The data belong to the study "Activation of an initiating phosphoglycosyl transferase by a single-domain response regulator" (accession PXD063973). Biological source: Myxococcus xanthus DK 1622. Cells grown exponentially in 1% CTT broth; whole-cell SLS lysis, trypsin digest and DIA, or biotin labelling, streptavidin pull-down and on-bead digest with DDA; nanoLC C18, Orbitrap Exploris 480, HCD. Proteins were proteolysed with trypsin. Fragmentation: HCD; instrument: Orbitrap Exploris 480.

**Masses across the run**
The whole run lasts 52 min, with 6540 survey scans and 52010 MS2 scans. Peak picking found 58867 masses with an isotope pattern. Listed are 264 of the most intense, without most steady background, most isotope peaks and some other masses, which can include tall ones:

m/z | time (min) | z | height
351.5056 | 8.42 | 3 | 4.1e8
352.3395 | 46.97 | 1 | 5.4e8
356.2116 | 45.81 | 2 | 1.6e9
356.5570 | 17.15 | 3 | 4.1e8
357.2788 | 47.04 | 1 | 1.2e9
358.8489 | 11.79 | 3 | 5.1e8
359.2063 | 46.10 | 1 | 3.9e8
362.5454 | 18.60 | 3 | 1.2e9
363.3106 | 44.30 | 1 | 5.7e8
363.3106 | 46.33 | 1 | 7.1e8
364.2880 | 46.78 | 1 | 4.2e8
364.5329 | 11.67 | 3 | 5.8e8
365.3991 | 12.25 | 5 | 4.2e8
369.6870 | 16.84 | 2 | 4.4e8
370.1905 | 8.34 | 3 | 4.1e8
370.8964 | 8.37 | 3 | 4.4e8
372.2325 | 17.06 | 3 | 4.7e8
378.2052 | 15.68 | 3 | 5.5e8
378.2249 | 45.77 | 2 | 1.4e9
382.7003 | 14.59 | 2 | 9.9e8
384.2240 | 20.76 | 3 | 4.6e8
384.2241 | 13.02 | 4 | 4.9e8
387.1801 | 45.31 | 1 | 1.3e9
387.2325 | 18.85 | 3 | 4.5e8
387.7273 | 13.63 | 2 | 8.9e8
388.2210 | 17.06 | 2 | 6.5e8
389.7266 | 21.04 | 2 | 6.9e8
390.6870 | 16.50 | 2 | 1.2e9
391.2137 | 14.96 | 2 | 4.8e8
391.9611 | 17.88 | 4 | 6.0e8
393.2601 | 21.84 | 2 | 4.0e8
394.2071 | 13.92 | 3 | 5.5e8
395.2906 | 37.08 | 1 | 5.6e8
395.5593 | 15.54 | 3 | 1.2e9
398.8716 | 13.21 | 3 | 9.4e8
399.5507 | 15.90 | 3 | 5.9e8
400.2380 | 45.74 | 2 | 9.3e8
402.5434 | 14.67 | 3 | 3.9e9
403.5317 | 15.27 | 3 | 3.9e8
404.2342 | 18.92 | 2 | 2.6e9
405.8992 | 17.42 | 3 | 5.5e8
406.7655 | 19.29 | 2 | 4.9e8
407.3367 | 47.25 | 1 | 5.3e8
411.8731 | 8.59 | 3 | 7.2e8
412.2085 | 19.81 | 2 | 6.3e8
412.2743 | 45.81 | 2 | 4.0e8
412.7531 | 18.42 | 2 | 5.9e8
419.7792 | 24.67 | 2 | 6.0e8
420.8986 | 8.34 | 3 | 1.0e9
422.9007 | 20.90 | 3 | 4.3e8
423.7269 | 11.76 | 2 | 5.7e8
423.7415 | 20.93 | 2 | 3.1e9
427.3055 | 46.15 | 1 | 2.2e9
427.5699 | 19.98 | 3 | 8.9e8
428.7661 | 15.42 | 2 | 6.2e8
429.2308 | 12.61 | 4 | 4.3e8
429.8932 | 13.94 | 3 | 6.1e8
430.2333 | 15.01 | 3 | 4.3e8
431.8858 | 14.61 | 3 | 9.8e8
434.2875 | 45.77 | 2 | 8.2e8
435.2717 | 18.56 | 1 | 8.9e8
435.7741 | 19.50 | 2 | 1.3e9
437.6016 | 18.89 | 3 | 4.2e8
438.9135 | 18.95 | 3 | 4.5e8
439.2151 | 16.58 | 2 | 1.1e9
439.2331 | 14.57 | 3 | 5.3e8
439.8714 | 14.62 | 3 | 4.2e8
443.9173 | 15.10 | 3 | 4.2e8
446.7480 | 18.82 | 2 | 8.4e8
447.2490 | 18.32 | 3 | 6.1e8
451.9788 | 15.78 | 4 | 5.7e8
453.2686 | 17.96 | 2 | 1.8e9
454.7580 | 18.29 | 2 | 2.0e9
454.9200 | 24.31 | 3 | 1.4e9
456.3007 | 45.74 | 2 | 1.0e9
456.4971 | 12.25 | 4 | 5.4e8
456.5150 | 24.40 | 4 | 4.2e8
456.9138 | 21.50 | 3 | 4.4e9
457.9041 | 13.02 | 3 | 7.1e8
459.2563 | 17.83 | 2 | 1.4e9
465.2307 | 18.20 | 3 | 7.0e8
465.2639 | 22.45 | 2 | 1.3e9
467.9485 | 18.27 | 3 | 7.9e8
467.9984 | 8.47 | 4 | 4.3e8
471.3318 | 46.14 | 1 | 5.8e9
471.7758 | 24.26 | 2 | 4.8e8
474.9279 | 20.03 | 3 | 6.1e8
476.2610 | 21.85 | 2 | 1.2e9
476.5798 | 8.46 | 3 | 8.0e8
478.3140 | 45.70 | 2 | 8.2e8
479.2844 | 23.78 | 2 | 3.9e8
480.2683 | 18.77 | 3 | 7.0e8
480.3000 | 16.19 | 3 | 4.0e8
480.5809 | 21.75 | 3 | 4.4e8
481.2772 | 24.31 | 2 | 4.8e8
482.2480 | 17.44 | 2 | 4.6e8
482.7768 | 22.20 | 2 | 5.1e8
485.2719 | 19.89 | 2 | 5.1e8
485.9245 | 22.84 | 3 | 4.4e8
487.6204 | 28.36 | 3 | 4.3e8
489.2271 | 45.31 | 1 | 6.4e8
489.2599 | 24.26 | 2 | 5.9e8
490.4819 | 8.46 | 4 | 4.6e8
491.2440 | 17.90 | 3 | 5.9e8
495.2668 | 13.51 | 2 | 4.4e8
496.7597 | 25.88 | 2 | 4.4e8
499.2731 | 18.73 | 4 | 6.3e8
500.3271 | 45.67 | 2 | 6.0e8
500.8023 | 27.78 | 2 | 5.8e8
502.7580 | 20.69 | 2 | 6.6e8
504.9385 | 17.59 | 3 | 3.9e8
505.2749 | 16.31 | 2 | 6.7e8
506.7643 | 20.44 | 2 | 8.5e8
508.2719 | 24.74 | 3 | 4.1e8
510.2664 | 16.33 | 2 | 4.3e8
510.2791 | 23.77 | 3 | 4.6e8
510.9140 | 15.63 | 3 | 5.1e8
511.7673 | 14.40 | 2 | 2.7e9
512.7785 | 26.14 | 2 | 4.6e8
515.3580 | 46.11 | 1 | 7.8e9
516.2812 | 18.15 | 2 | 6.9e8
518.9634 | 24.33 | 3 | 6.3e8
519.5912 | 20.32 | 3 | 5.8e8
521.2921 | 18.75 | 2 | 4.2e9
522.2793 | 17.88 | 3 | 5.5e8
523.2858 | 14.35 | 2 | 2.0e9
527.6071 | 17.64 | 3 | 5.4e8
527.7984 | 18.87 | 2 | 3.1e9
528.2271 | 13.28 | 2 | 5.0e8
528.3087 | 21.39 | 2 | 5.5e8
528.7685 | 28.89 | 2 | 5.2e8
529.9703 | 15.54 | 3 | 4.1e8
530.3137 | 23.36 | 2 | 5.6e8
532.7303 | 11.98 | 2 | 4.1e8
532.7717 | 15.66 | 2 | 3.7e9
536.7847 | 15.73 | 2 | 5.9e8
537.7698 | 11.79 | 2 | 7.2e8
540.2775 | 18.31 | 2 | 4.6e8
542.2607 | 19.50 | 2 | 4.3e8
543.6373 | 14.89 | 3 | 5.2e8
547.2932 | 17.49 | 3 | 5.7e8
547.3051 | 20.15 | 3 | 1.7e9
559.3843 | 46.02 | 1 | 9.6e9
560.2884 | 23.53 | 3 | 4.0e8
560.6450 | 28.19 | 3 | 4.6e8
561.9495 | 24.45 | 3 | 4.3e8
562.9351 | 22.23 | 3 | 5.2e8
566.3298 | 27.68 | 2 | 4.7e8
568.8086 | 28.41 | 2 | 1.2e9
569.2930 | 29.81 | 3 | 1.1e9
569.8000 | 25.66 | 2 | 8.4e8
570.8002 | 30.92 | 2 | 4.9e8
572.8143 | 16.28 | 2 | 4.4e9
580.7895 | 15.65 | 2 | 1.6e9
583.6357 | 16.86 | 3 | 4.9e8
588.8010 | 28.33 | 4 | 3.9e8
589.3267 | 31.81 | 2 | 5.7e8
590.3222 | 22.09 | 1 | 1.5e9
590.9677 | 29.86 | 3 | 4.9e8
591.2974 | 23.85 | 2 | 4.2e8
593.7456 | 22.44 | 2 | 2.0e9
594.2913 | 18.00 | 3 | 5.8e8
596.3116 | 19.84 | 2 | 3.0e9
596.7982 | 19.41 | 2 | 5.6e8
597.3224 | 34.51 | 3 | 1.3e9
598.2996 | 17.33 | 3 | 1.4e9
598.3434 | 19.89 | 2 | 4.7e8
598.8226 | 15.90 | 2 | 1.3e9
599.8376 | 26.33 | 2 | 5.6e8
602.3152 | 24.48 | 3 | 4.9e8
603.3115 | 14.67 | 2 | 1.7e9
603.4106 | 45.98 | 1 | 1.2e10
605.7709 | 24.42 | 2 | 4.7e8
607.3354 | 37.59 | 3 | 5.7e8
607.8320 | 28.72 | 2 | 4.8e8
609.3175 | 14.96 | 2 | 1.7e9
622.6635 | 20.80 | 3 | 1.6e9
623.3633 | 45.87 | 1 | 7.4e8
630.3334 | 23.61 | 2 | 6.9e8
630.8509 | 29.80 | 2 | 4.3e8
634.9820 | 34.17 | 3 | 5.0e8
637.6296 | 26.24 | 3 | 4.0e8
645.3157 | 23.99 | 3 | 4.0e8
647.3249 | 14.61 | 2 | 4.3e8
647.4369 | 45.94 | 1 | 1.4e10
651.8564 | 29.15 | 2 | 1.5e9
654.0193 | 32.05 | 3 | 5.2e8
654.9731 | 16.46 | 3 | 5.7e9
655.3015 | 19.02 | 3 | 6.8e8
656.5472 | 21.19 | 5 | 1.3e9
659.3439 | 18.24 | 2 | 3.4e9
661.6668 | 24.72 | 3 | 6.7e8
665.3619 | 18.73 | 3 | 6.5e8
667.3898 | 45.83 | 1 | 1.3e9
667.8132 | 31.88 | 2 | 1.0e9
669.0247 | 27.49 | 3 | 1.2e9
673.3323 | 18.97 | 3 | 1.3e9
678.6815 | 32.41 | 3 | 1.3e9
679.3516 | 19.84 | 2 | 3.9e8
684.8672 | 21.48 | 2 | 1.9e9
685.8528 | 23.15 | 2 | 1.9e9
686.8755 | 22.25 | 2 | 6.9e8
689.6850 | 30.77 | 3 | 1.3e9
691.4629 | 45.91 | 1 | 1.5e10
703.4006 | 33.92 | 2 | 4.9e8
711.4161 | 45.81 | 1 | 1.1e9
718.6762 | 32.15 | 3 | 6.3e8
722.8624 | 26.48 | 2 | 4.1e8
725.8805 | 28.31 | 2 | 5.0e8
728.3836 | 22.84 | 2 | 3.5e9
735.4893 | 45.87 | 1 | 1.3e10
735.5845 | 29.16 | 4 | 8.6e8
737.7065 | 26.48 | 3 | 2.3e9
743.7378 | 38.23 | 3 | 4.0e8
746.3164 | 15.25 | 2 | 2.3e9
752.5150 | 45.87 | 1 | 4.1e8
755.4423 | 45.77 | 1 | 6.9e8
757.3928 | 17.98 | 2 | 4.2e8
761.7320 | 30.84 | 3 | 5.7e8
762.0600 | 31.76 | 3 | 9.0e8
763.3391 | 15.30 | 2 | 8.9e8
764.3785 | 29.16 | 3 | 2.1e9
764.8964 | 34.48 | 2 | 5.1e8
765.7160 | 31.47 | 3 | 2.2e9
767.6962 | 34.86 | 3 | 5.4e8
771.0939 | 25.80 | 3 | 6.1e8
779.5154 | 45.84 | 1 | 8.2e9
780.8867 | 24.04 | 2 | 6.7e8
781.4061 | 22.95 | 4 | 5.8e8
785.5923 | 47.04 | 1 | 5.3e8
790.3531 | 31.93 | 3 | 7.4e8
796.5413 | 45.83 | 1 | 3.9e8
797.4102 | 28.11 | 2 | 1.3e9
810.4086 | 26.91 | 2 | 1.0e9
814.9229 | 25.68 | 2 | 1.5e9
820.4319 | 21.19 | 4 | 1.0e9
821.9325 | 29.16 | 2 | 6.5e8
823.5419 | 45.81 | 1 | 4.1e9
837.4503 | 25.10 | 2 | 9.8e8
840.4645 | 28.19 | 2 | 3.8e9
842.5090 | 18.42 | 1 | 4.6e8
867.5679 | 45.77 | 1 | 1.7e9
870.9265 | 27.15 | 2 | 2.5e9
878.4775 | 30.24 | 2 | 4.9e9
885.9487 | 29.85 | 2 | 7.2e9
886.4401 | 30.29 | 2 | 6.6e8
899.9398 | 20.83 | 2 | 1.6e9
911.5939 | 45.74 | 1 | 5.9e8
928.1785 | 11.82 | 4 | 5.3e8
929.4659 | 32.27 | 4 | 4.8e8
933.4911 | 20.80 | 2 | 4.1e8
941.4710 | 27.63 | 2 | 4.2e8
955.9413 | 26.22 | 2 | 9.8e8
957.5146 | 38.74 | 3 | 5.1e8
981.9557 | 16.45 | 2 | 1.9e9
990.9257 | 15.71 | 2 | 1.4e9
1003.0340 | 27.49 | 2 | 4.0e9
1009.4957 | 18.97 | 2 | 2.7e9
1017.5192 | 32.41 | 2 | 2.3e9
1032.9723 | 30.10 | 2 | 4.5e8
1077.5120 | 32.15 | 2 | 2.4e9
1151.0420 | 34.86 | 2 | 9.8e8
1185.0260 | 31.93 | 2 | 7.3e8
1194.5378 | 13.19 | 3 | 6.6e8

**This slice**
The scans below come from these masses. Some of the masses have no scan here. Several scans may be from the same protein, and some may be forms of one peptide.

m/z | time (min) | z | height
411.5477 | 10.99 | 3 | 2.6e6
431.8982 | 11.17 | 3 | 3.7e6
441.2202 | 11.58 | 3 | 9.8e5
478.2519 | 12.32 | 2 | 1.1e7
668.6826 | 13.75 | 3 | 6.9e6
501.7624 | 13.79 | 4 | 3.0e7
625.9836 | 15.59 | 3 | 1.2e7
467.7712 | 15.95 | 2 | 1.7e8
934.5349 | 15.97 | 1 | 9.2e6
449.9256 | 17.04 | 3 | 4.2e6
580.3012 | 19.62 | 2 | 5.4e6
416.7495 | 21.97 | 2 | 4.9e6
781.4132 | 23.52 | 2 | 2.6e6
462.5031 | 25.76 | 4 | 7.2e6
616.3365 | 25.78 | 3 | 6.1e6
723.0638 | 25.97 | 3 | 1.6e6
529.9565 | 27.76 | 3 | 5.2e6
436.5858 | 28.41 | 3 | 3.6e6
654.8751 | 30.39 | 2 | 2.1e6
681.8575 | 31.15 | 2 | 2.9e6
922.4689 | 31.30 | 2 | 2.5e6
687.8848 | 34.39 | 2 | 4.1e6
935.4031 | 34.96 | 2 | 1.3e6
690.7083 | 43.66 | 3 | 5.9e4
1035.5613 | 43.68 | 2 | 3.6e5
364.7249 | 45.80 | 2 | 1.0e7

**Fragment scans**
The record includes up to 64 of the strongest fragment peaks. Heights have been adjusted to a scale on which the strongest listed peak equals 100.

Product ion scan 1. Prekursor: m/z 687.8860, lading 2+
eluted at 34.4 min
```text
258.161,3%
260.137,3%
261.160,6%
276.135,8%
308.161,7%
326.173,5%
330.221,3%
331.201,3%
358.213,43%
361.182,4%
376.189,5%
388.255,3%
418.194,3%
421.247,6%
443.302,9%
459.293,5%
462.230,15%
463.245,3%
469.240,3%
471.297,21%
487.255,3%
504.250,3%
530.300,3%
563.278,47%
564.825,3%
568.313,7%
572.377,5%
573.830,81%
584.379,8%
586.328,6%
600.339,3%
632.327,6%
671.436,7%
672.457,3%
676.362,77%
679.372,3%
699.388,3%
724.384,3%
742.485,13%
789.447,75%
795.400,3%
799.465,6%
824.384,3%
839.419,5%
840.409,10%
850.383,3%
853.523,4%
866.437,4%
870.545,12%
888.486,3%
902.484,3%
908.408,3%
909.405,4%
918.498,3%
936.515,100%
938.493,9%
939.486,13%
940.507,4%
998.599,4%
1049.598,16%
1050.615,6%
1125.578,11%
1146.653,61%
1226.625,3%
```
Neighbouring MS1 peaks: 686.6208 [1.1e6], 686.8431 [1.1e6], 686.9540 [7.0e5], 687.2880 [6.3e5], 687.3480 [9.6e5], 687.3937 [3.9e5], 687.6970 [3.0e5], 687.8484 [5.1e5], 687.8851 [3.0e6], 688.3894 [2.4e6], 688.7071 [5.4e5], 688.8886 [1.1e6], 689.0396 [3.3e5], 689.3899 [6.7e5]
Peak labels:
m/z 361.182: y3 +EGR
m/z 462.230: y4 +T
m/z 563.278: y5 +T
m/z 676.362: y6 +I
m/z 789.447: y7 +I
m/z 936.515: y8 +F
m/z 1049.598: y9 +L
m/z 1146.653: y10 +P
m/z 573.830: y10^2+
m/z 326.173: b3 +EVP
m/z 586.328: b5 +LF
m/z 918.498: y8-18
m/z 564.825: y10-18^2+
m/z 308.161: b3-18
m/z 421.247: b4-18
m/z 568.313: b5-18
m/z 679.372: prec-17^2+
m/z 261.160: int(LF)
m/z 358.213: int(PLF)
m/z 471.297: int(PLFI)
m/z 584.379: int(PLFII)
Matches:
#1 EVPLFIITTEGR, 0.99

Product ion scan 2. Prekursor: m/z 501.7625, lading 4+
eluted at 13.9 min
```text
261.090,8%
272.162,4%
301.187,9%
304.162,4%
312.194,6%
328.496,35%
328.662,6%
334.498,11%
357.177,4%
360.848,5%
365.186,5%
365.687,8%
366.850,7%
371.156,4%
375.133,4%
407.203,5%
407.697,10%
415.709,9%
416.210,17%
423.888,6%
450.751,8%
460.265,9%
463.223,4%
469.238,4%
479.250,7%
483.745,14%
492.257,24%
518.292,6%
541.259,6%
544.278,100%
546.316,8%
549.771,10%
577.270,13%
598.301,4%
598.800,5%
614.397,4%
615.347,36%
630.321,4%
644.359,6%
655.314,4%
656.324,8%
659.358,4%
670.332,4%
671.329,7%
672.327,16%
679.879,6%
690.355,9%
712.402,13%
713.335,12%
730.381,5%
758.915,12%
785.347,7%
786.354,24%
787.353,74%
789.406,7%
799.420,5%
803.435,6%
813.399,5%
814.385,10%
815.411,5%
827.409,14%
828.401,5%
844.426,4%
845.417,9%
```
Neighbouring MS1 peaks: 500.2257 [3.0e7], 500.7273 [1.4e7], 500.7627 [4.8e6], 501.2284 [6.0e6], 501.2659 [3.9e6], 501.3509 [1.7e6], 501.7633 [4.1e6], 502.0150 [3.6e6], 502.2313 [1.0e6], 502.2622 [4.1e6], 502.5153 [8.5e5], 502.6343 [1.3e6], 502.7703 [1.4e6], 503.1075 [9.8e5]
Peak labels:
m/z 518.292: y5
m/z 615.347: y6 +P
m/z 712.402: y7 +P
m/z 644.359: y13^2+
m/z 679.879: y14^2+ +A
m/z 758.915: y16^2+ +GT
m/z 261.090: b2 +ME
m/z 375.133: b3 +N
m/z 549.771: b11^2+
m/z 598.301: b12^2+ +P
m/z 541.259: b11-17^2+
m/z 598.800: b12^2+ isotope
Matches:
#1 MENLGTAGARPPPPPGGEKK, 0.99

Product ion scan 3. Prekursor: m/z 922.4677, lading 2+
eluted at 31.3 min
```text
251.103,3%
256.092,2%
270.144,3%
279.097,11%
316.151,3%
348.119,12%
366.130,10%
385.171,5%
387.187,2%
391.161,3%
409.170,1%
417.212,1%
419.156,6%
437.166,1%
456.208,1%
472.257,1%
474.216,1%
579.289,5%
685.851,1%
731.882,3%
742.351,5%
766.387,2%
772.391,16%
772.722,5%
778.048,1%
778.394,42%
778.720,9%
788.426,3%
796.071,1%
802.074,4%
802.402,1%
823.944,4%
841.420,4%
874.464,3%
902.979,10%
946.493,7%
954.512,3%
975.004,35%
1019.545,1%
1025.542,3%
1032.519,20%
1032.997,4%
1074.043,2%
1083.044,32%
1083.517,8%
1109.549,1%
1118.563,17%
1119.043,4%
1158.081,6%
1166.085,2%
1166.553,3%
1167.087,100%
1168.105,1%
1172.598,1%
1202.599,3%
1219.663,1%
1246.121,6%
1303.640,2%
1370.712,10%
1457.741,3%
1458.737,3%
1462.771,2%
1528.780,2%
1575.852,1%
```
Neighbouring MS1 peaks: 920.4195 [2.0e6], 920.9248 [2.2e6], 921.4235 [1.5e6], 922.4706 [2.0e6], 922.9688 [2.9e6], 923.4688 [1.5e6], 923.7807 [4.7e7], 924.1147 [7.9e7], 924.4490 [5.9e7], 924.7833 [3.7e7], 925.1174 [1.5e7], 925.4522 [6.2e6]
Peak labels:
m/z 579.289: y5
m/z 742.351: y6 +Y
m/z 841.420: y7 +V
m/z 954.512: y8 +I
m/z 1025.542: y9 +A
m/z 1370.712: y12 +PTF
m/z 1457.741: y13 +S
m/z 1528.780: y14 +A
m/z 316.151: b3 +SEV
m/z 387.187: b4 +A
m/z 474.216: b5 +S
m/z 456.208: b5-18
m/z 1458.737: y13 isotope
Matches:
#1 SEVASPTFAIVYPYSGR, 0.90

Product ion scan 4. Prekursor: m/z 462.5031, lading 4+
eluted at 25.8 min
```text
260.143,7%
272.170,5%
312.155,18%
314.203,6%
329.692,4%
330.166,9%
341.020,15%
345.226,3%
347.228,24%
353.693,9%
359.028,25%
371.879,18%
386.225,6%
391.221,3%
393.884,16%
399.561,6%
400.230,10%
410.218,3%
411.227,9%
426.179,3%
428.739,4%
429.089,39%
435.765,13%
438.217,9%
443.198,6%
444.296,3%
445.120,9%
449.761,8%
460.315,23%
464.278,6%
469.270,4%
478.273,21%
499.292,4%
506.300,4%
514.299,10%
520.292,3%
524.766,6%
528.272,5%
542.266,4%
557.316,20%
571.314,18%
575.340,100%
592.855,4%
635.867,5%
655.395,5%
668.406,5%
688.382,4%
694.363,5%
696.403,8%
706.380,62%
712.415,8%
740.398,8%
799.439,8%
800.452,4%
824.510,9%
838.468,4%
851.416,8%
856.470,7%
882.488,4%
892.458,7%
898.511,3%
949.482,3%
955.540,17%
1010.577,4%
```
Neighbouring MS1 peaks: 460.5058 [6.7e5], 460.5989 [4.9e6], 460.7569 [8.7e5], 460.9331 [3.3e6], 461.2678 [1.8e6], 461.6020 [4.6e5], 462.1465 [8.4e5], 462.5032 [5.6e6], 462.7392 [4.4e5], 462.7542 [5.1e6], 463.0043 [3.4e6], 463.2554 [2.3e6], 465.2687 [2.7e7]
Peak labels:
m/z 347.228: y3 +TVK
m/z 460.315: y4 +L
m/z 575.340: y5 +D
m/z 706.380: y6 +M
m/z 353.693: y6^2+
m/z 892.458: y7 +W
m/z 949.482: y8 +G
m/z 260.143: b2 +MK
m/z 655.395: b6
m/z 712.415: b7 +G
m/z 400.230: b8^2+ +S
m/z 898.511: b9 +V
m/z 449.761: b9^2+
m/z 955.540: b10 +G
m/z 478.273: b10^2+
m/z 571.314: b11^2+ +W
m/z 438.217: y7-17^2+
m/z 391.221: b8-18^2+
m/z 469.270: b10-18^2+
m/z 312.155: int(DLT-18)
m/z 330.166: int(DLT)
Matches:
#1 MKKPAVGSVGWMDLTVK, 0.99

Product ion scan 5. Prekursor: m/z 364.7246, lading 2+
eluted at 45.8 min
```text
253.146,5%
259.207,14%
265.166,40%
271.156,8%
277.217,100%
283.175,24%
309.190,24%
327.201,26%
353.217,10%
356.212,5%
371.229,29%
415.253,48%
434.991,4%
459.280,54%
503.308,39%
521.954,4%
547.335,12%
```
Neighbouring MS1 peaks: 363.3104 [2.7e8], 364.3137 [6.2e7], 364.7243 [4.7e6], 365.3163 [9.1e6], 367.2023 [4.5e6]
Peak labels: -
Matches: unknown

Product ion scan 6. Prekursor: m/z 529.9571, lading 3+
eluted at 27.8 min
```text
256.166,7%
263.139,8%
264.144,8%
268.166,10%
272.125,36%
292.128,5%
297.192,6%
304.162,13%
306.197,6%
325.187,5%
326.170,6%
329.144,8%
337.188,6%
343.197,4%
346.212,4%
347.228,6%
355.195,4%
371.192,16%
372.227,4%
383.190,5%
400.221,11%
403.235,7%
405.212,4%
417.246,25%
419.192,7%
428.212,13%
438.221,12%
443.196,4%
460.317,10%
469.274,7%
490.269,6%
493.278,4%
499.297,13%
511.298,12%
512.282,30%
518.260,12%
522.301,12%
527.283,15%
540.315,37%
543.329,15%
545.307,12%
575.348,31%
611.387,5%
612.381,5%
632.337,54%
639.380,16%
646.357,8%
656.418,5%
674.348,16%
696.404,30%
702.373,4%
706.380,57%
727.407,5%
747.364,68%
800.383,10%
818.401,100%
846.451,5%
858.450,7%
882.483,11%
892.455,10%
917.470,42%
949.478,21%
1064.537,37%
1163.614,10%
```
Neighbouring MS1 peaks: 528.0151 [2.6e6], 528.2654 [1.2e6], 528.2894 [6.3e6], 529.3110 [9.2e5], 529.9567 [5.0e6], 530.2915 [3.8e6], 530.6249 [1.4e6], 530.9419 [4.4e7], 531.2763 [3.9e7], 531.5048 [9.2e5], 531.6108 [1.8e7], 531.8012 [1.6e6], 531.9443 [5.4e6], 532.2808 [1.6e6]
Against scan 4, the neutral mass is about 259.13 Da lighter. Recurring here: scan 4's y3, y4, y5, y6, y7 and y8. Moved by the same mass: scan 4's b9 to 639.380 (b7 here), b10 to 696.404 (b8 here).
Peak labels:
m/z 347.228: y3 +TVK
m/z 460.317: y4 +L
m/z 575.348: y5 +D
m/z 706.380: y6 +M
m/z 892.455: y7 +W
m/z 949.478: y8 +G
m/z 297.192: b3 +KPA
m/z 540.315: b6 +VGS
m/z 639.380: b7 +V
m/z 696.404: b8 +G
m/z 882.483: b9 +W
m/z 438.221: y7-17^2+
m/z 522.301: b6-18
m/z 611.387: a7
m/z 268.166: int(PAV)
m/z 325.187: int(PAVG)
m/z 343.197: int(VGSV)
Matches:
#1 KPAVGSVGWMDLTVK, 0.99

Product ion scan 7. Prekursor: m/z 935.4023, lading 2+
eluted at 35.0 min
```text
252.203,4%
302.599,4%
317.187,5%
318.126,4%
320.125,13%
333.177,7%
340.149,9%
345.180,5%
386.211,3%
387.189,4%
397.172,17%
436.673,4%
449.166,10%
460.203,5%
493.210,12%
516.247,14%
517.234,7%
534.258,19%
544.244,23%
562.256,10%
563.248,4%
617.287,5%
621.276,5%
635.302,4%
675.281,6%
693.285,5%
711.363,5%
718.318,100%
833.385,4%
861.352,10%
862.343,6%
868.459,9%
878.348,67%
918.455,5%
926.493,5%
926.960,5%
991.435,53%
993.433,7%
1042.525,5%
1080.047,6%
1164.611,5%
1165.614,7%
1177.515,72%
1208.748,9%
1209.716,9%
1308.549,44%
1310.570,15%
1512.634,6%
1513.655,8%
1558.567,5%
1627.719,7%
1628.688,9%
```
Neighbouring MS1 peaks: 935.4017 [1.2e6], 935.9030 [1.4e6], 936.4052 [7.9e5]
Peak labels:
m/z 333.177: y3 +GEK
m/z 493.210: y4 +C(+57.02)
m/z 621.276: y5 +Q
m/z 718.318: y6 +P
m/z 878.348: y7 +C(+57.02)
m/z 991.435: y8 +L
m/z 1177.515: y9 +W
m/z 1308.549: y10 +M
m/z 1512.634: y12 +GF
m/z 562.256: b5
m/z 693.285: b6 +M
m/z 340.149: b3-18
m/z 397.172: b4-18
m/z 544.244: b5-18
m/z 675.281: b6-18
m/z 861.352: b7-18
m/z 534.258: a5
m/z 318.126: int(MW)
m/z 320.125: int(DGF)
m/z 460.203: int(WLC(+57.02))
Matches:
#1 ELDGFMWLC(+57.02)PQC(+57.02)GEK, 0.99

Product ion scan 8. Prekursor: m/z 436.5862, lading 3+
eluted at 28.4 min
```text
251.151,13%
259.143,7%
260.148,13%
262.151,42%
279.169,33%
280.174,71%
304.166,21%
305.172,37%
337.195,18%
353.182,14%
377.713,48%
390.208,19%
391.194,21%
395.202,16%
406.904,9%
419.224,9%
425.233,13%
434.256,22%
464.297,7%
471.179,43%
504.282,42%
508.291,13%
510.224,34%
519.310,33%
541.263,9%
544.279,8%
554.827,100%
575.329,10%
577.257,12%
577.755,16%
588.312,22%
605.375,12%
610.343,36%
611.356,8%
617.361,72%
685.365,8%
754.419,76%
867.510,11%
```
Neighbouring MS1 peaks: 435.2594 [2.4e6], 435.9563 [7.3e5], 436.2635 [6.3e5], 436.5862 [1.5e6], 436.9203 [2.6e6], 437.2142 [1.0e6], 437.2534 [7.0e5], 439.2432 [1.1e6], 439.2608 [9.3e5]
Peak labels:
m/z 262.151: y2 +SR
m/z 391.194: y3 +E
m/z 504.282: y4 +L
m/z 617.361: y5 +L
m/z 754.419: y6 +H
m/z 377.713: y6^2+
m/z 867.510: y7 +L
m/z 434.256: y7^2+
m/z 519.310: y9^2+ +GL
m/z 554.827: y10^2+ +A
m/z 610.343: y11-17^2+
m/z 337.195: b7-18^2+
m/z 251.151: int(LH)
Matches:
#1 AQAGLLHLLESR, 0.99

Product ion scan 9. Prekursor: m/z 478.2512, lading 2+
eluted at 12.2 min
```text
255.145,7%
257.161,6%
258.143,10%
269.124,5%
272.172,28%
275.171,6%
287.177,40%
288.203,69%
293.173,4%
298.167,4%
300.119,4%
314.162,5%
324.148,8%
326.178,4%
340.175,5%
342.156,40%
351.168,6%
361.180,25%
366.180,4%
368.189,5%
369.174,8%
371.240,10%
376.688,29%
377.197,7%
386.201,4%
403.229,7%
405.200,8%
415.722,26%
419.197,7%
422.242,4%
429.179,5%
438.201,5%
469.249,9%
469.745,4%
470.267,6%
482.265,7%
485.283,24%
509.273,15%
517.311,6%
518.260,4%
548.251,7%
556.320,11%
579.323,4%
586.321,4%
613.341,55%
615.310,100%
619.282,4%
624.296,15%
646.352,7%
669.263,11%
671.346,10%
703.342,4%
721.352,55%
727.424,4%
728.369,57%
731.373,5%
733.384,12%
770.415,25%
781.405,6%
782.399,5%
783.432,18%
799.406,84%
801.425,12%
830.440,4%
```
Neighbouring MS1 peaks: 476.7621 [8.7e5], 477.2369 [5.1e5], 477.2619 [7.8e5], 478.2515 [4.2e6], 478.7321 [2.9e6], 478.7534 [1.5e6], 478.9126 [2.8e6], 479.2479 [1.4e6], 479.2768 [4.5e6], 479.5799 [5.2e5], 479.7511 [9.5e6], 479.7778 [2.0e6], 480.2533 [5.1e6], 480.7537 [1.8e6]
Peak labels:
m/z 272.172: y2 +PR
m/z 371.240: y3 +V
m/z 485.283: y4 +N
m/z 556.320: y5 +A
m/z 613.341: y6 +G
m/z 728.369: y7 +D
m/z 799.406: y8 +A
m/z 255.145: y2-17
m/z 469.249: prec-18^2+
Matches:
#1 GVADGANVPR, 0.99
Likely also present: QKELSQPDSFQK, charge 3, m/z 478.91; its peaks: b2 257.161, y2 275.171, b3 386.201, y3 422.242, y4 509.273, b5 586.321, y5 624.296, y6 721.352

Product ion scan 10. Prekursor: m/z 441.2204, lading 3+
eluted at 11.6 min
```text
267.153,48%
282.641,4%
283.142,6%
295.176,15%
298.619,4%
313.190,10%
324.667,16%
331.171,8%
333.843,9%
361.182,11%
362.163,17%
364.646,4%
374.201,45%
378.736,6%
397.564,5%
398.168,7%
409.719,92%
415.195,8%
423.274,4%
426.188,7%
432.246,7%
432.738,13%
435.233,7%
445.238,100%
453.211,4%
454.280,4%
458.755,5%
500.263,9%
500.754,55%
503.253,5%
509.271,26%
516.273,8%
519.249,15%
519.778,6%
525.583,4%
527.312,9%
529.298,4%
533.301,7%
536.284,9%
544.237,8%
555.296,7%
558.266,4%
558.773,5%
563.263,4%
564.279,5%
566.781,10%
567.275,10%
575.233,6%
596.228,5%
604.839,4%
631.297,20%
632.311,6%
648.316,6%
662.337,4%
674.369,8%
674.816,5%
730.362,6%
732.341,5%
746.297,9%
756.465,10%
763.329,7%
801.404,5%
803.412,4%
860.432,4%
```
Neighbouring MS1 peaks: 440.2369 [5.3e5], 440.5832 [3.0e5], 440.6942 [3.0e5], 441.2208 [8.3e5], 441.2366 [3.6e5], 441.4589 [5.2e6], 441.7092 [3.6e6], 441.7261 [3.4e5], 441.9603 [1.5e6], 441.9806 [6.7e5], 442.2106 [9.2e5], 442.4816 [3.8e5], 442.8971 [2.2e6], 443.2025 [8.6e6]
Peak labels:
m/z 361.182: y3 +GER
m/z 519.249: y5 +GT
m/z 536.284: y10^2+
m/z 674.369: b6
m/z 803.412: b7 +E
m/z 860.432: b8 +G
m/z 500.754: b10-18^2+
Matches:
#1 SYRPLGEGTGER, 0.90
Likely also present: GNKDESDQAAVDAMRR, charge 4, m/z 441.46; its peaks: b4 415.195, y4 533.301, b5 544.237, b7 746.297

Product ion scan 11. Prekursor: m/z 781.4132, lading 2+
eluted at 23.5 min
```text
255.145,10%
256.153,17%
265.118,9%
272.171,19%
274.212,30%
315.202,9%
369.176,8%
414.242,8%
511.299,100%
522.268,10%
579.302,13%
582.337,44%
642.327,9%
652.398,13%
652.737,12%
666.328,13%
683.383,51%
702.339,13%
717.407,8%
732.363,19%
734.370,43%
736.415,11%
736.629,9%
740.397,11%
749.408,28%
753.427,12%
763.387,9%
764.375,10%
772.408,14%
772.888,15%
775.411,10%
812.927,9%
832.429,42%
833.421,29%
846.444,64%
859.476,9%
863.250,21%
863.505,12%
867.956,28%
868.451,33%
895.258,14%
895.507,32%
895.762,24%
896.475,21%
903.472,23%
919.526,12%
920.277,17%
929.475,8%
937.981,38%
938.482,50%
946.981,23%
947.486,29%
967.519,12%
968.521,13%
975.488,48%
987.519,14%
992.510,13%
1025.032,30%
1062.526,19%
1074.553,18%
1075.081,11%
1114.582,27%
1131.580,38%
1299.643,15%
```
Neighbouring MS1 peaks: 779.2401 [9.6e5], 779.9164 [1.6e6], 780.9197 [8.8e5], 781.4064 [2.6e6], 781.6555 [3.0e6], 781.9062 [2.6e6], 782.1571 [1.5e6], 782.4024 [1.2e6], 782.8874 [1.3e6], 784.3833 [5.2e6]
Peak labels: -
Matches: not identified
A peptide near this m/z would explain some peaks: GQGPETTIVHHAAPAPVAASVGVEYTAPAAPR, charge 4, m/z 781.41; its peaks: y2 272.171, y5 511.299, y6 582.337, y7 683.383, y8 846.444, y9 975.488, y10 1074.553, y11 1131.580, b13 1299.643

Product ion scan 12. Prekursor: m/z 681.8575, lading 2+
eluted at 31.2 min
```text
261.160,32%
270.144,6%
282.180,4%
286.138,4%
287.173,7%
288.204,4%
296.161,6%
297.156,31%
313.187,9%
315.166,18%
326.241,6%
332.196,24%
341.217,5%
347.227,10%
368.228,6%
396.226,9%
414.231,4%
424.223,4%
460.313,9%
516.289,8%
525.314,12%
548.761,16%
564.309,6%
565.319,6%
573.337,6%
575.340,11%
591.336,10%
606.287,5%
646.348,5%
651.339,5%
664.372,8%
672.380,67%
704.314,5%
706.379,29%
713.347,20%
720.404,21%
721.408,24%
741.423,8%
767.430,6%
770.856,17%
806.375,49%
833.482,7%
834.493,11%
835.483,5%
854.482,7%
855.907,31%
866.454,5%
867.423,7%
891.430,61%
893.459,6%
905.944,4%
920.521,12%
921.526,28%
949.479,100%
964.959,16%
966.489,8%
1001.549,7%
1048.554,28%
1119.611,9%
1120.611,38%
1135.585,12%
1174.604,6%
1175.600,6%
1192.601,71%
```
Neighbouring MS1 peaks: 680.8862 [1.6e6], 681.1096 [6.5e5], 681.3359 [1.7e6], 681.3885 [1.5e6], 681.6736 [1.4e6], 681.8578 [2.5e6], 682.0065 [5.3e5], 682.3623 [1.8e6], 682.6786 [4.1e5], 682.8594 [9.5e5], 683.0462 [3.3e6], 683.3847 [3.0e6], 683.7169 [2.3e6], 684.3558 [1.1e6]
Relative to scan 6, this peptide measures about 225.15 Da lighter. The peaks in common include scan 6's y3, y4, y5, y6 and y8. Moved by the same mass: scan 6's b6 to 315.166 (b4 here), b7 to 414.231 (b5 here).
Peak labels:
m/z 347.227: y3 +TVK
m/z 460.313: y4 +L
m/z 575.340: y5 +D
m/z 706.379: y6 +M
m/z 949.479: y8 +GW
m/z 1048.554: y9 +V
m/z 1135.585: y10 +S
m/z 1192.601: y11 +G
m/z 315.166: b4
m/z 414.231: b5 +V
m/z 297.156: b4-18
m/z 396.226: b5-18
m/z 287.173: a4
Matches:
#1 AVGSVGWMDLTVK, 0.99

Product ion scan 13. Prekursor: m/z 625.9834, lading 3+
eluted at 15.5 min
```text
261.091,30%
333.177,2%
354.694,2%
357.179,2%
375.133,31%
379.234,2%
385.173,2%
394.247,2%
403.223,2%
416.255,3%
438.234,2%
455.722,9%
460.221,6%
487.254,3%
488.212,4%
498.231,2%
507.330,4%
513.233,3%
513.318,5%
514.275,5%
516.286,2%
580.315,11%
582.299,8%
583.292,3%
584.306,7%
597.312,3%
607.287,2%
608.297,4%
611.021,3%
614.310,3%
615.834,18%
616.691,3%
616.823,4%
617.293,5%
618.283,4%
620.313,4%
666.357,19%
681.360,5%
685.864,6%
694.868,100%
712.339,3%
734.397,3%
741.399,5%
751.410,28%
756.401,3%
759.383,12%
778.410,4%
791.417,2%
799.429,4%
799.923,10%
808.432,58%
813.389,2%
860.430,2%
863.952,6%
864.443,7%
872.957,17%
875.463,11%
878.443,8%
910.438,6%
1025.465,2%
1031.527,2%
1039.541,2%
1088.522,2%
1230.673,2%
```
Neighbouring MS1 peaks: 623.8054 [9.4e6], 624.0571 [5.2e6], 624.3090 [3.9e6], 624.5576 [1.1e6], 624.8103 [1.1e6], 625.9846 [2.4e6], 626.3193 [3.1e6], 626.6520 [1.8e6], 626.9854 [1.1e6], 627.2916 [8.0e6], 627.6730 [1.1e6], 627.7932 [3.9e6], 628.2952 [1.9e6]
Against scan 2, the neutral mass is about 128.09 Da lighter. Recurring here: scan 2's b2 and b3. Shifted by that mass, divided by the ion's charge: that scan's y6 to 487.254 (y5 here), y7 to 584.306 (y6 here), y13^2+ to 580.315 (y12^2+ here), y14^2+ to 615.834 (y13^2+ here), y16^2+ to 694.868 (y15^2+ here).
Peak labels:
m/z 333.177: y3 +GEK
m/z 487.254: y5 +PG
m/z 584.306: y6 +P
m/z 681.360: y7 +P
m/z 778.410: y8 +P
m/z 875.463: y9 +P
m/z 438.234: y9^2+
m/z 516.286: y10^2+ +R
m/z 580.315: y12^2+ +GA
m/z 615.834: y13^2+ +A
m/z 666.357: y14^2+ +T
m/z 694.868: y15^2+ +G
m/z 751.410: y16^2+ +L
m/z 808.432: y17^2+ +N
m/z 872.957: y18^2+ +E
m/z 261.091: b2 +ME
m/z 375.133: b3 +N
m/z 488.212: b4 +L
m/z 685.864: y15-18^2+
m/z 799.429: y17-18^2+
m/z 799.923: y17-17^2+
m/z 863.952: y18-18^2+
m/z 864.443: y18-17^2+
m/z 460.221: a4
m/z 620.313: prec-17^3+
m/z 357.179: int(ENL)
Matches:
#1 MENLGTAGARPPPPPGGEK, 0.99

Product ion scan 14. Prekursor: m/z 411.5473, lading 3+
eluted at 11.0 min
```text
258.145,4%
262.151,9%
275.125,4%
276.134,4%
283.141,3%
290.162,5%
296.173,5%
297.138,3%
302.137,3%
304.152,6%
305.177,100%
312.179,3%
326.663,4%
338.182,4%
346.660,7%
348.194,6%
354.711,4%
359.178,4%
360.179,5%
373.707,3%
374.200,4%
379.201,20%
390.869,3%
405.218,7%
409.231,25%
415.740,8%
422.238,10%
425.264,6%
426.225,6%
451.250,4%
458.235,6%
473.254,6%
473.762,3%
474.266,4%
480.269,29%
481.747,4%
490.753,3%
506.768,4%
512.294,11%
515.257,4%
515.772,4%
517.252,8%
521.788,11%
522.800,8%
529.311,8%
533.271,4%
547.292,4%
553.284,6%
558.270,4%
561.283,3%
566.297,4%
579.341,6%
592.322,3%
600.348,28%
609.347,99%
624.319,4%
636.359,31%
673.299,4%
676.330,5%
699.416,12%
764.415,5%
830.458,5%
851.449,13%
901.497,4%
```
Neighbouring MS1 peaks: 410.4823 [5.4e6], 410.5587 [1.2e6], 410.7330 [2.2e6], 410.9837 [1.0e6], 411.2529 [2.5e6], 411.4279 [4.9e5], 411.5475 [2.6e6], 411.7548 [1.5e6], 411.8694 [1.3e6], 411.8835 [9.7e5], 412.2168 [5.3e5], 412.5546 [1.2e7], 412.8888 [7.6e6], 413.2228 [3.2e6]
Peak labels:
m/z 474.266: y4
m/z 676.330: y6 +SD
m/z 458.235: b4
m/z 379.201: y7-18^2+
Matches:
#1 SRDVVSDEAVR, 0.30

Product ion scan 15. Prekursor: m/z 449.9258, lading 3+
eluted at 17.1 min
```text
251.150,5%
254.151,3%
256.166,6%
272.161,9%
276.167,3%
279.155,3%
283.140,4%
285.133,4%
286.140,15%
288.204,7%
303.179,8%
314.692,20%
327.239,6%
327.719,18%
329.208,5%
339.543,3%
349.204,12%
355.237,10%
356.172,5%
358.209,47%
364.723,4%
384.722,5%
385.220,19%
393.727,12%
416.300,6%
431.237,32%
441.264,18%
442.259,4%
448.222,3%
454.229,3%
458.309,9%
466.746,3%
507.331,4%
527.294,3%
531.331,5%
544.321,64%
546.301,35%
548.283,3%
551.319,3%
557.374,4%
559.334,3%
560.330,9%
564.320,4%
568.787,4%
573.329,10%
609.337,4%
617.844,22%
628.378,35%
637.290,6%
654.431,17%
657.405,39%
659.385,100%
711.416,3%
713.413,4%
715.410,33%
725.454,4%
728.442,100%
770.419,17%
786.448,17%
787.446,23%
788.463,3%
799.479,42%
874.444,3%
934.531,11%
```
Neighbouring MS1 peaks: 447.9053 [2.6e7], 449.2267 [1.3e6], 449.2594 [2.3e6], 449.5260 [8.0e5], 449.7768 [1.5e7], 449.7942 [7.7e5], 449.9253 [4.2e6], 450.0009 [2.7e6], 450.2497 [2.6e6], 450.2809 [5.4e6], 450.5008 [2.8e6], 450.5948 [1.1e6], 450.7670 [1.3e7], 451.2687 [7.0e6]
Peak labels:
m/z 934.531: y8
m/z 560.330: y10^2+ +GK
m/z 617.844: y11^2+ +D
m/z 286.140: b3 +IDG
m/z 874.444: b8
m/z 551.319: y10-18^2+
Matches:
#1 IDGKFQGQIITK, 0.45
Likely also present: VAALLQQR, charge 2, m/z 449.78; its peaks: y2 303.179, b4 355.237, y3 431.237, y4 544.321, y5 657.405, y6 728.442, y7 799.479

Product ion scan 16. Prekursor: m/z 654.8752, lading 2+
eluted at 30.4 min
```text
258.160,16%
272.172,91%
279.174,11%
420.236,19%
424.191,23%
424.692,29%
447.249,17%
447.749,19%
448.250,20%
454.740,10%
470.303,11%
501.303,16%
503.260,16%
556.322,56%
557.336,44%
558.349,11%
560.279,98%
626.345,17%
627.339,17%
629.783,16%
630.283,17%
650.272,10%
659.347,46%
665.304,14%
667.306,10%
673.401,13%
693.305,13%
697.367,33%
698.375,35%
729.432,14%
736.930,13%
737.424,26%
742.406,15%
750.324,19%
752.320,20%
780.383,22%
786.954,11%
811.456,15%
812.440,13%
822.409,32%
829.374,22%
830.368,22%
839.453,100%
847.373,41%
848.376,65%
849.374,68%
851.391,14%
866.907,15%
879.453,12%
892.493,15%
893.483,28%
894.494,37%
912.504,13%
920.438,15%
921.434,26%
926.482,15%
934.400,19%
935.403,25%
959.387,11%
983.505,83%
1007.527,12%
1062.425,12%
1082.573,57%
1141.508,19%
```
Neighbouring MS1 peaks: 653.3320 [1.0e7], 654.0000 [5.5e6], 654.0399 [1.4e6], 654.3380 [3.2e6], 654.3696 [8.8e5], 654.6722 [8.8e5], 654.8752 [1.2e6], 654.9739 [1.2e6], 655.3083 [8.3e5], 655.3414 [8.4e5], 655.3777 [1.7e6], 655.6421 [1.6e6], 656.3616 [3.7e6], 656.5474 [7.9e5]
Peak labels:
m/z 556.322: y5
m/z 742.406: y6 +W
m/z 839.453: y7 +P
m/z 420.236: y7^2+
m/z 926.482: y8 +S
m/z 983.505: y9 +G
m/z 1082.573: y10 +V
m/z 470.303: b5
m/z 454.740: y8-18^2+
Matches:
#1 LLVGSPWPGNLR, 0.99

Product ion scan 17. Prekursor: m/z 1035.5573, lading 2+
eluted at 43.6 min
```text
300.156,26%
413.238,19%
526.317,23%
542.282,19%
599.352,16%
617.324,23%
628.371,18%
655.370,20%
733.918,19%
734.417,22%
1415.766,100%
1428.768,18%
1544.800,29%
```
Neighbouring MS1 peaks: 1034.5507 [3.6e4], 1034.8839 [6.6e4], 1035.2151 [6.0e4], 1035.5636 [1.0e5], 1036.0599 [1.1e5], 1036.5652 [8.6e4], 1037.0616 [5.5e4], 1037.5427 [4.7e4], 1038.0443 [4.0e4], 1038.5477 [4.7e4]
Peak labels:
m/z 617.324: y7
m/z 1415.766: y15
m/z 1544.800: y16 +E
m/z 300.156: b3 +LGE
m/z 413.238: b4 +L
m/z 526.317: b5 +L
m/z 655.370: b6 +E
m/z 734.417: b7-18
Matches:
#1 LGELLEPGDFVGLIGDLGAGK, 0.90

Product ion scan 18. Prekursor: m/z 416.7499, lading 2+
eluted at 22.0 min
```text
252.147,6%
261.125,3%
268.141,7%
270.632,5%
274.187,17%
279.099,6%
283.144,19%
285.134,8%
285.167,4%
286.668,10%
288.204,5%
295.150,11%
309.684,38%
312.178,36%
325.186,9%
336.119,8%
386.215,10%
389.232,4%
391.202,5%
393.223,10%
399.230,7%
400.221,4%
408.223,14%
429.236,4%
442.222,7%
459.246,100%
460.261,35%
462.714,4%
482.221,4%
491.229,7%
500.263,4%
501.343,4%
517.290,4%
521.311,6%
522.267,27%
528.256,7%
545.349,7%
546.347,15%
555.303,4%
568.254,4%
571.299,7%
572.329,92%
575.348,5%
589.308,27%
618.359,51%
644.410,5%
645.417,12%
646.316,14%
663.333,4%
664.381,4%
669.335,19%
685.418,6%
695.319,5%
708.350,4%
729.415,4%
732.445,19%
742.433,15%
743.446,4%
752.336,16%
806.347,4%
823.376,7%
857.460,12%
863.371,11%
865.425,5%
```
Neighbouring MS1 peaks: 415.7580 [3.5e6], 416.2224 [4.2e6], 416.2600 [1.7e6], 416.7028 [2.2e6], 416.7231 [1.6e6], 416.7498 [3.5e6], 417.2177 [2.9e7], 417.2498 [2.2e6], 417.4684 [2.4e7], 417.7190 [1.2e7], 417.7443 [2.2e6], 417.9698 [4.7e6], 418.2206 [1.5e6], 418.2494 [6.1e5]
Peak labels:
m/z 408.223: y3 +NFK
m/z 521.311: y4 +I
m/z 618.359: y5 +P
m/z 309.684: y5^2+
m/z 391.202: y3-17
Matches:
#1 LTPINFK, 0.35
Likely also present: TQRPYYDGIIFHR, charge 4, m/z 417.22; its peaks: y2 312.178, b3 386.215, y3 459.246, y4 572.329, y5 685.418, y6 742.433, y7 857.460

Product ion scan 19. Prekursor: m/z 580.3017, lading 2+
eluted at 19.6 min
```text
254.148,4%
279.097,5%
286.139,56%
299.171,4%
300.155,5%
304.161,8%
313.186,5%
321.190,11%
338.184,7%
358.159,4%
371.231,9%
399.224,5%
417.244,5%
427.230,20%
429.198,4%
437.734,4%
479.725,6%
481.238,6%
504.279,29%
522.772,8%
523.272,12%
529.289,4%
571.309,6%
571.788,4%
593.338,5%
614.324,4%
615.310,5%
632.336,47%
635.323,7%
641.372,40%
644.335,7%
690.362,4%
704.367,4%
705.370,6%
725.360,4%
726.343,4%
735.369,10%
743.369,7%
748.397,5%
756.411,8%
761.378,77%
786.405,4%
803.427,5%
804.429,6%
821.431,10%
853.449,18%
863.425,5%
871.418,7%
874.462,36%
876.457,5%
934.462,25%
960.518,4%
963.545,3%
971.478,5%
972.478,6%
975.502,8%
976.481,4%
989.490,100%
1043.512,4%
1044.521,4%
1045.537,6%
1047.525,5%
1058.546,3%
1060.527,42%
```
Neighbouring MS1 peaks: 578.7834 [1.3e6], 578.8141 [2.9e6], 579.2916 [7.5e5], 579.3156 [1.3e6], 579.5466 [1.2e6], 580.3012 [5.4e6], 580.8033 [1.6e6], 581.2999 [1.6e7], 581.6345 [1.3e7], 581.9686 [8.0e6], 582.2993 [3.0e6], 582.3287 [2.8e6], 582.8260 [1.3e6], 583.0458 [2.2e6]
Peak labels:
m/z 304.161: y2 +ER
m/z 417.244: y3 +L
m/z 504.279: y4 +S
m/z 632.336: y5 +Q
m/z 761.378: y6 +E
m/z 874.462: y7 +L
m/z 437.734: y7^2+
m/z 989.490: y8 +D
m/z 1060.527: y9 +A
m/z 286.139: b3 +VAD
m/z 399.224: b4 +L
m/z 614.324: y5-18
m/z 615.310: y5-17
m/z 971.478: y8-18
m/z 371.231: a4
m/z 571.788: prec-17^2+
m/z 300.155: int(ADL)
m/z 358.159: int(DLE)
m/z 429.198: int(ADLE)
Matches:
#1 VADLEQSLER, 0.99

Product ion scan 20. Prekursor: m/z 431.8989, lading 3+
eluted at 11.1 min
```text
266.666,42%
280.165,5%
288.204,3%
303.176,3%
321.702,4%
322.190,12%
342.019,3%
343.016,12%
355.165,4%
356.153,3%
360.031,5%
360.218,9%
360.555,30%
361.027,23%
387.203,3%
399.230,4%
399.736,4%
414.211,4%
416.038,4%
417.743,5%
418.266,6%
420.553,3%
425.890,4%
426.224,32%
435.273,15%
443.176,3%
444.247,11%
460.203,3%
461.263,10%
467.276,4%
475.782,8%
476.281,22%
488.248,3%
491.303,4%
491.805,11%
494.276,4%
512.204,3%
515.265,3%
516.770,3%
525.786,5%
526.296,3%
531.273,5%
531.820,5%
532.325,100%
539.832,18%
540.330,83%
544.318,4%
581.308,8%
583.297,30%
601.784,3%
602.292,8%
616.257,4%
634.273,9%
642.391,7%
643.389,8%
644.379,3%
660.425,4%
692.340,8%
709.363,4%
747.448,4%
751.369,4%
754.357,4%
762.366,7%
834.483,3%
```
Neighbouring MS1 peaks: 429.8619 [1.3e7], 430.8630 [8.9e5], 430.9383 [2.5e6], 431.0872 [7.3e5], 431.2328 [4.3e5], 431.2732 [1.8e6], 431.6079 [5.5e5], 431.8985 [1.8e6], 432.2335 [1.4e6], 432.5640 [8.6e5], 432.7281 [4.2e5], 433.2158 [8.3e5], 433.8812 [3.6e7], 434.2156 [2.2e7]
Peak labels:
m/z 322.190: y2 +FR
m/z 435.273: y3 +L
m/z 532.325: y4 +P
m/z 266.666: y4^2+
m/z 660.425: y5 +K
m/z 747.448: y6 +S
m/z 834.483: y7 +S
m/z 417.743: y7^2+
m/z 461.263: y8^2+ +S
m/z 525.786: y9^2+ +E
m/z 583.297: y10^2+ +D
m/z 460.203: b4
m/z 634.273: b6 +SS
m/z 762.366: b7 +K
m/z 643.389: y5-17
m/z 516.770: y9-18^2+
m/z 355.165: b3-18
m/z 443.176: b4-17
m/z 616.257: b6-18
m/z 425.890: prec-18^3+
m/z 426.224: prec-17^3+
Matches:
#1 KDESSSKPLFR, 0.99

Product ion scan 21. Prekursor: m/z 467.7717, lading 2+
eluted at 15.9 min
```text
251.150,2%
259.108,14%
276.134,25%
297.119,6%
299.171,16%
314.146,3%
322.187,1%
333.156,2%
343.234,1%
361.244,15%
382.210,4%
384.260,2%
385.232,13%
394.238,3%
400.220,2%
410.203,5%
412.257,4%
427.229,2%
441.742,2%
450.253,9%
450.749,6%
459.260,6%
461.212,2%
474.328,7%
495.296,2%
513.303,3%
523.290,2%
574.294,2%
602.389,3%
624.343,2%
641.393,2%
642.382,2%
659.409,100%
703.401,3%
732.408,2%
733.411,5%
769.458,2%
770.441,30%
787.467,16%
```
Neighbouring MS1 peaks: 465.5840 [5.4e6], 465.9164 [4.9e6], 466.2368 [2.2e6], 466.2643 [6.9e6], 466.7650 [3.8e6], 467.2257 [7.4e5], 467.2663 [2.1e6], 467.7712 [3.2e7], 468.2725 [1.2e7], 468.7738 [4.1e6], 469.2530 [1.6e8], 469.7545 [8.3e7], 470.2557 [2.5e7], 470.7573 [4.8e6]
Peak labels:
m/z 361.244: y3 +ITK
m/z 474.328: y4 +I
m/z 602.389: y5 +Q
m/z 659.409: y6 +G
m/z 787.467: y7 +Q
m/z 394.238: y7^2+
m/z 276.134: b2 +FQ
m/z 333.156: b3 +G
m/z 461.212: b4 +Q
m/z 574.294: b5 +I
m/z 343.234: y3-18
m/z 641.393: y6-18
m/z 642.382: y6-17
m/z 769.458: y7-18
m/z 770.441: y7-17
m/z 385.232: y7-18^2+
m/z 259.108: b2-17
m/z 459.260: prec-17^2+
m/z 299.171: int(GQI)
m/z 314.146: int(QGQ)
m/z 412.257: int(GQII)
m/z 427.229: int(QGQI)
Matches:
#1 FQGQIITK, 0.99

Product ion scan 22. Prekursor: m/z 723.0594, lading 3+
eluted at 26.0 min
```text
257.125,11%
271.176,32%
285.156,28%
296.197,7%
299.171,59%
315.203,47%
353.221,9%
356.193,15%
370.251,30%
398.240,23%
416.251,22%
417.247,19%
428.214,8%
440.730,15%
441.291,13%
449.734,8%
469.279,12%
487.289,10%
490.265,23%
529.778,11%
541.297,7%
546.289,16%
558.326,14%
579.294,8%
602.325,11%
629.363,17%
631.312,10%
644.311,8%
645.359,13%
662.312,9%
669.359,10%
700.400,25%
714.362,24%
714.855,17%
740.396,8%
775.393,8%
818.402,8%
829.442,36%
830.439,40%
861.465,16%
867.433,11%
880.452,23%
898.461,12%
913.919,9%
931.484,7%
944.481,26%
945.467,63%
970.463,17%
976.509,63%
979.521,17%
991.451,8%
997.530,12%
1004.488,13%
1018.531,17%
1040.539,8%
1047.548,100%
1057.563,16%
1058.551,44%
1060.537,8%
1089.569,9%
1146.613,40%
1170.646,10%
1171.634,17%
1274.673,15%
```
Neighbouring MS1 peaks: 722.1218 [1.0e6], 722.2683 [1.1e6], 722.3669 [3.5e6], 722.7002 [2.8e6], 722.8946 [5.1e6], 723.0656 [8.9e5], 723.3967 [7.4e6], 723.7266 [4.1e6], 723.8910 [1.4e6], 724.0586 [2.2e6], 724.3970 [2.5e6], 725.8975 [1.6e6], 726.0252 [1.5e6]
Peak labels:
m/z 417.247: y4
m/z 546.289: y5 +E
m/z 645.359: y6 +V
m/z 830.439: y8 +GQ
m/z 944.481: y9 +N
m/z 1057.563: y10 +I
m/z 1170.646: y11 +I
m/z 299.171: b3 +VQA
m/z 428.214: b4 +E
m/z 541.297: b5 +I
m/z 669.359: b6 +Q
m/z 740.396: b7 +A
m/z 898.461: b9 +GT
m/z 997.530: b10 +V
m/z 1040.539: y10-17
m/z 880.452: b9-18
m/z 979.521: b10-18
m/z 271.176: a3
m/z 257.125: int(QAG)
m/z 285.156: int(ING)
m/z 398.240: int(IING)
Matches:
#1 VQAEIQAGTVIINGQVEGNVK, 0.99

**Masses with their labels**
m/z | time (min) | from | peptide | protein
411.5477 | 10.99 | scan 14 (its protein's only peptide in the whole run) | SRDVVSDEAVR (only a guess) | Tetratricopeptide repeat protein (A0A7Y4IGN7), if the peptide is right (rests on one peptide)
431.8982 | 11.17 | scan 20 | KDESSSKPLFR | Cell shape determination protein CcmA (Q1CVJ5)
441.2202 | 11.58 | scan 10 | SYRPLGEGTGER | Sigma-54 dependent transcriptional regulator (Q1D0K5)
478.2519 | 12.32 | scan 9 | GVADGANVPR | tRNA threonylcarbamoyladenosine biosynthesis protein TsaE (Q1D4A2)
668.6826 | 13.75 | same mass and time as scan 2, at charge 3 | MENLGTAGARPPPPPGGEKK | Cell shape determination protein CcmA (Q1CVJ5)
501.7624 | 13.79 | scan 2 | MENLGTAGARPPPPPGGEKK | Cell shape determination protein CcmA (Q1CVJ5)
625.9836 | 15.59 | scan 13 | MENLGTAGARPPPPPGGEK | Cell shape determination protein CcmA (Q1CVJ5)
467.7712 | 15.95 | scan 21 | FQGQIITK | Cell shape determination protein CcmA (Q1CVJ5)
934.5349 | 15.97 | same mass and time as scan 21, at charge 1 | FQGQIITK | Cell shape determination protein CcmA (Q1CVJ5)
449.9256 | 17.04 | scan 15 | IDGKFQGQIITK (only a guess) | Cell shape determination protein CcmA (Q1CVJ5), if the peptide is right
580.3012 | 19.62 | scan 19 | VADLEQSLER | Glyoxalase family protein (Q1CXP9)
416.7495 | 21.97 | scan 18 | LTPINFK (only a guess) | nbaC, if the peptide is right
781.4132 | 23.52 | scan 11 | not assigned | -
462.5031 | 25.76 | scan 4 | MKKPAVGSVGWMDLTVK | Glyoxalase family protein (Q1CXP9)
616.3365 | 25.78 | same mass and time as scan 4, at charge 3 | MKKPAVGSVGWMDLTVK | Glyoxalase family protein (Q1CXP9)
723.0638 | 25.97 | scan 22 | VQAEIQAGTVIINGQVEGNVK | Cell shape determination protein CcmA (Q1CVJ5)
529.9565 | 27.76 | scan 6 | KPAVGSVGWMDLTVK | Glyoxalase family protein (Q1CXP9)
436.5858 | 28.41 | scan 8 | AQAGLLHLLESR | Sigma-54 dependent transcriptional regulator (Q1D0K5)
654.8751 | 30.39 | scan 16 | LLVGSPWPGNLR | Sigma-54 dependent transcriptional regulator (Q1D0K5)
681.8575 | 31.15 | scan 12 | AVGSVGWMDLTVK | Glyoxalase family protein (Q1CXP9)
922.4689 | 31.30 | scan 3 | SEVASPTFAIVYPYSGR | tRNA threonylcarbamoyladenosine biosynthesis protein TsaE (Q1D4A2)
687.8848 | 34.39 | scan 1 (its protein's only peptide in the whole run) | EVPLFIITTEGR | Response regulator (A0A7Y4IG30) (rests on one peptide)
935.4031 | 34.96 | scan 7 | ELDGFMWLC(+57.02)PQC(+57.02)GEK | nbaC
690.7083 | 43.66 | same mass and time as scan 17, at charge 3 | LGELLEPGDFVGLIGDLGAGK | tRNA threonylcarbamoyladenosine biosynthesis protein TsaE (Q1D4A2)
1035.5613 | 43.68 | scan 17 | LGELLEPGDFVGLIGDLGAGK | tRNA threonylcarbamoyladenosine biosynthesis protein TsaE (Q1D4A2)
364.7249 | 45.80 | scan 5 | not assigned | -

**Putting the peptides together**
- Scans 2, 13, 20, 21 and 22: 5 peptides of Cell shape determination protein CcmA (MXAN_7475, Q1CVJ5). These scans cover residues 8-18, 57-64, 75-95 and 131-150 of its 150 residues. Scan 15 may belong here too.
- Scans 3, 9 and 17: 3 peptides of tRNA threonylcarbamoyladenosine biosynthesis protein TsaE (MXAN_4348, Q1D4A2). These scans cover residues 19-39 and 45-71 of its 152 residues.
- Scans 4, 6, 12 and 19: 4 peptides of Glyoxalase family protein (MXAN_6707, Q1CXP9). These scans cover residues 1-17 and 80-89 of its 129 residues.
- Scans 8, 10 and 16: 3 peptides of Sigma-54 dependent transcriptional regulator (MXAN_5680, Q1D0K5). These scans cover residues 412-435 and 513-524 of its 667 residues.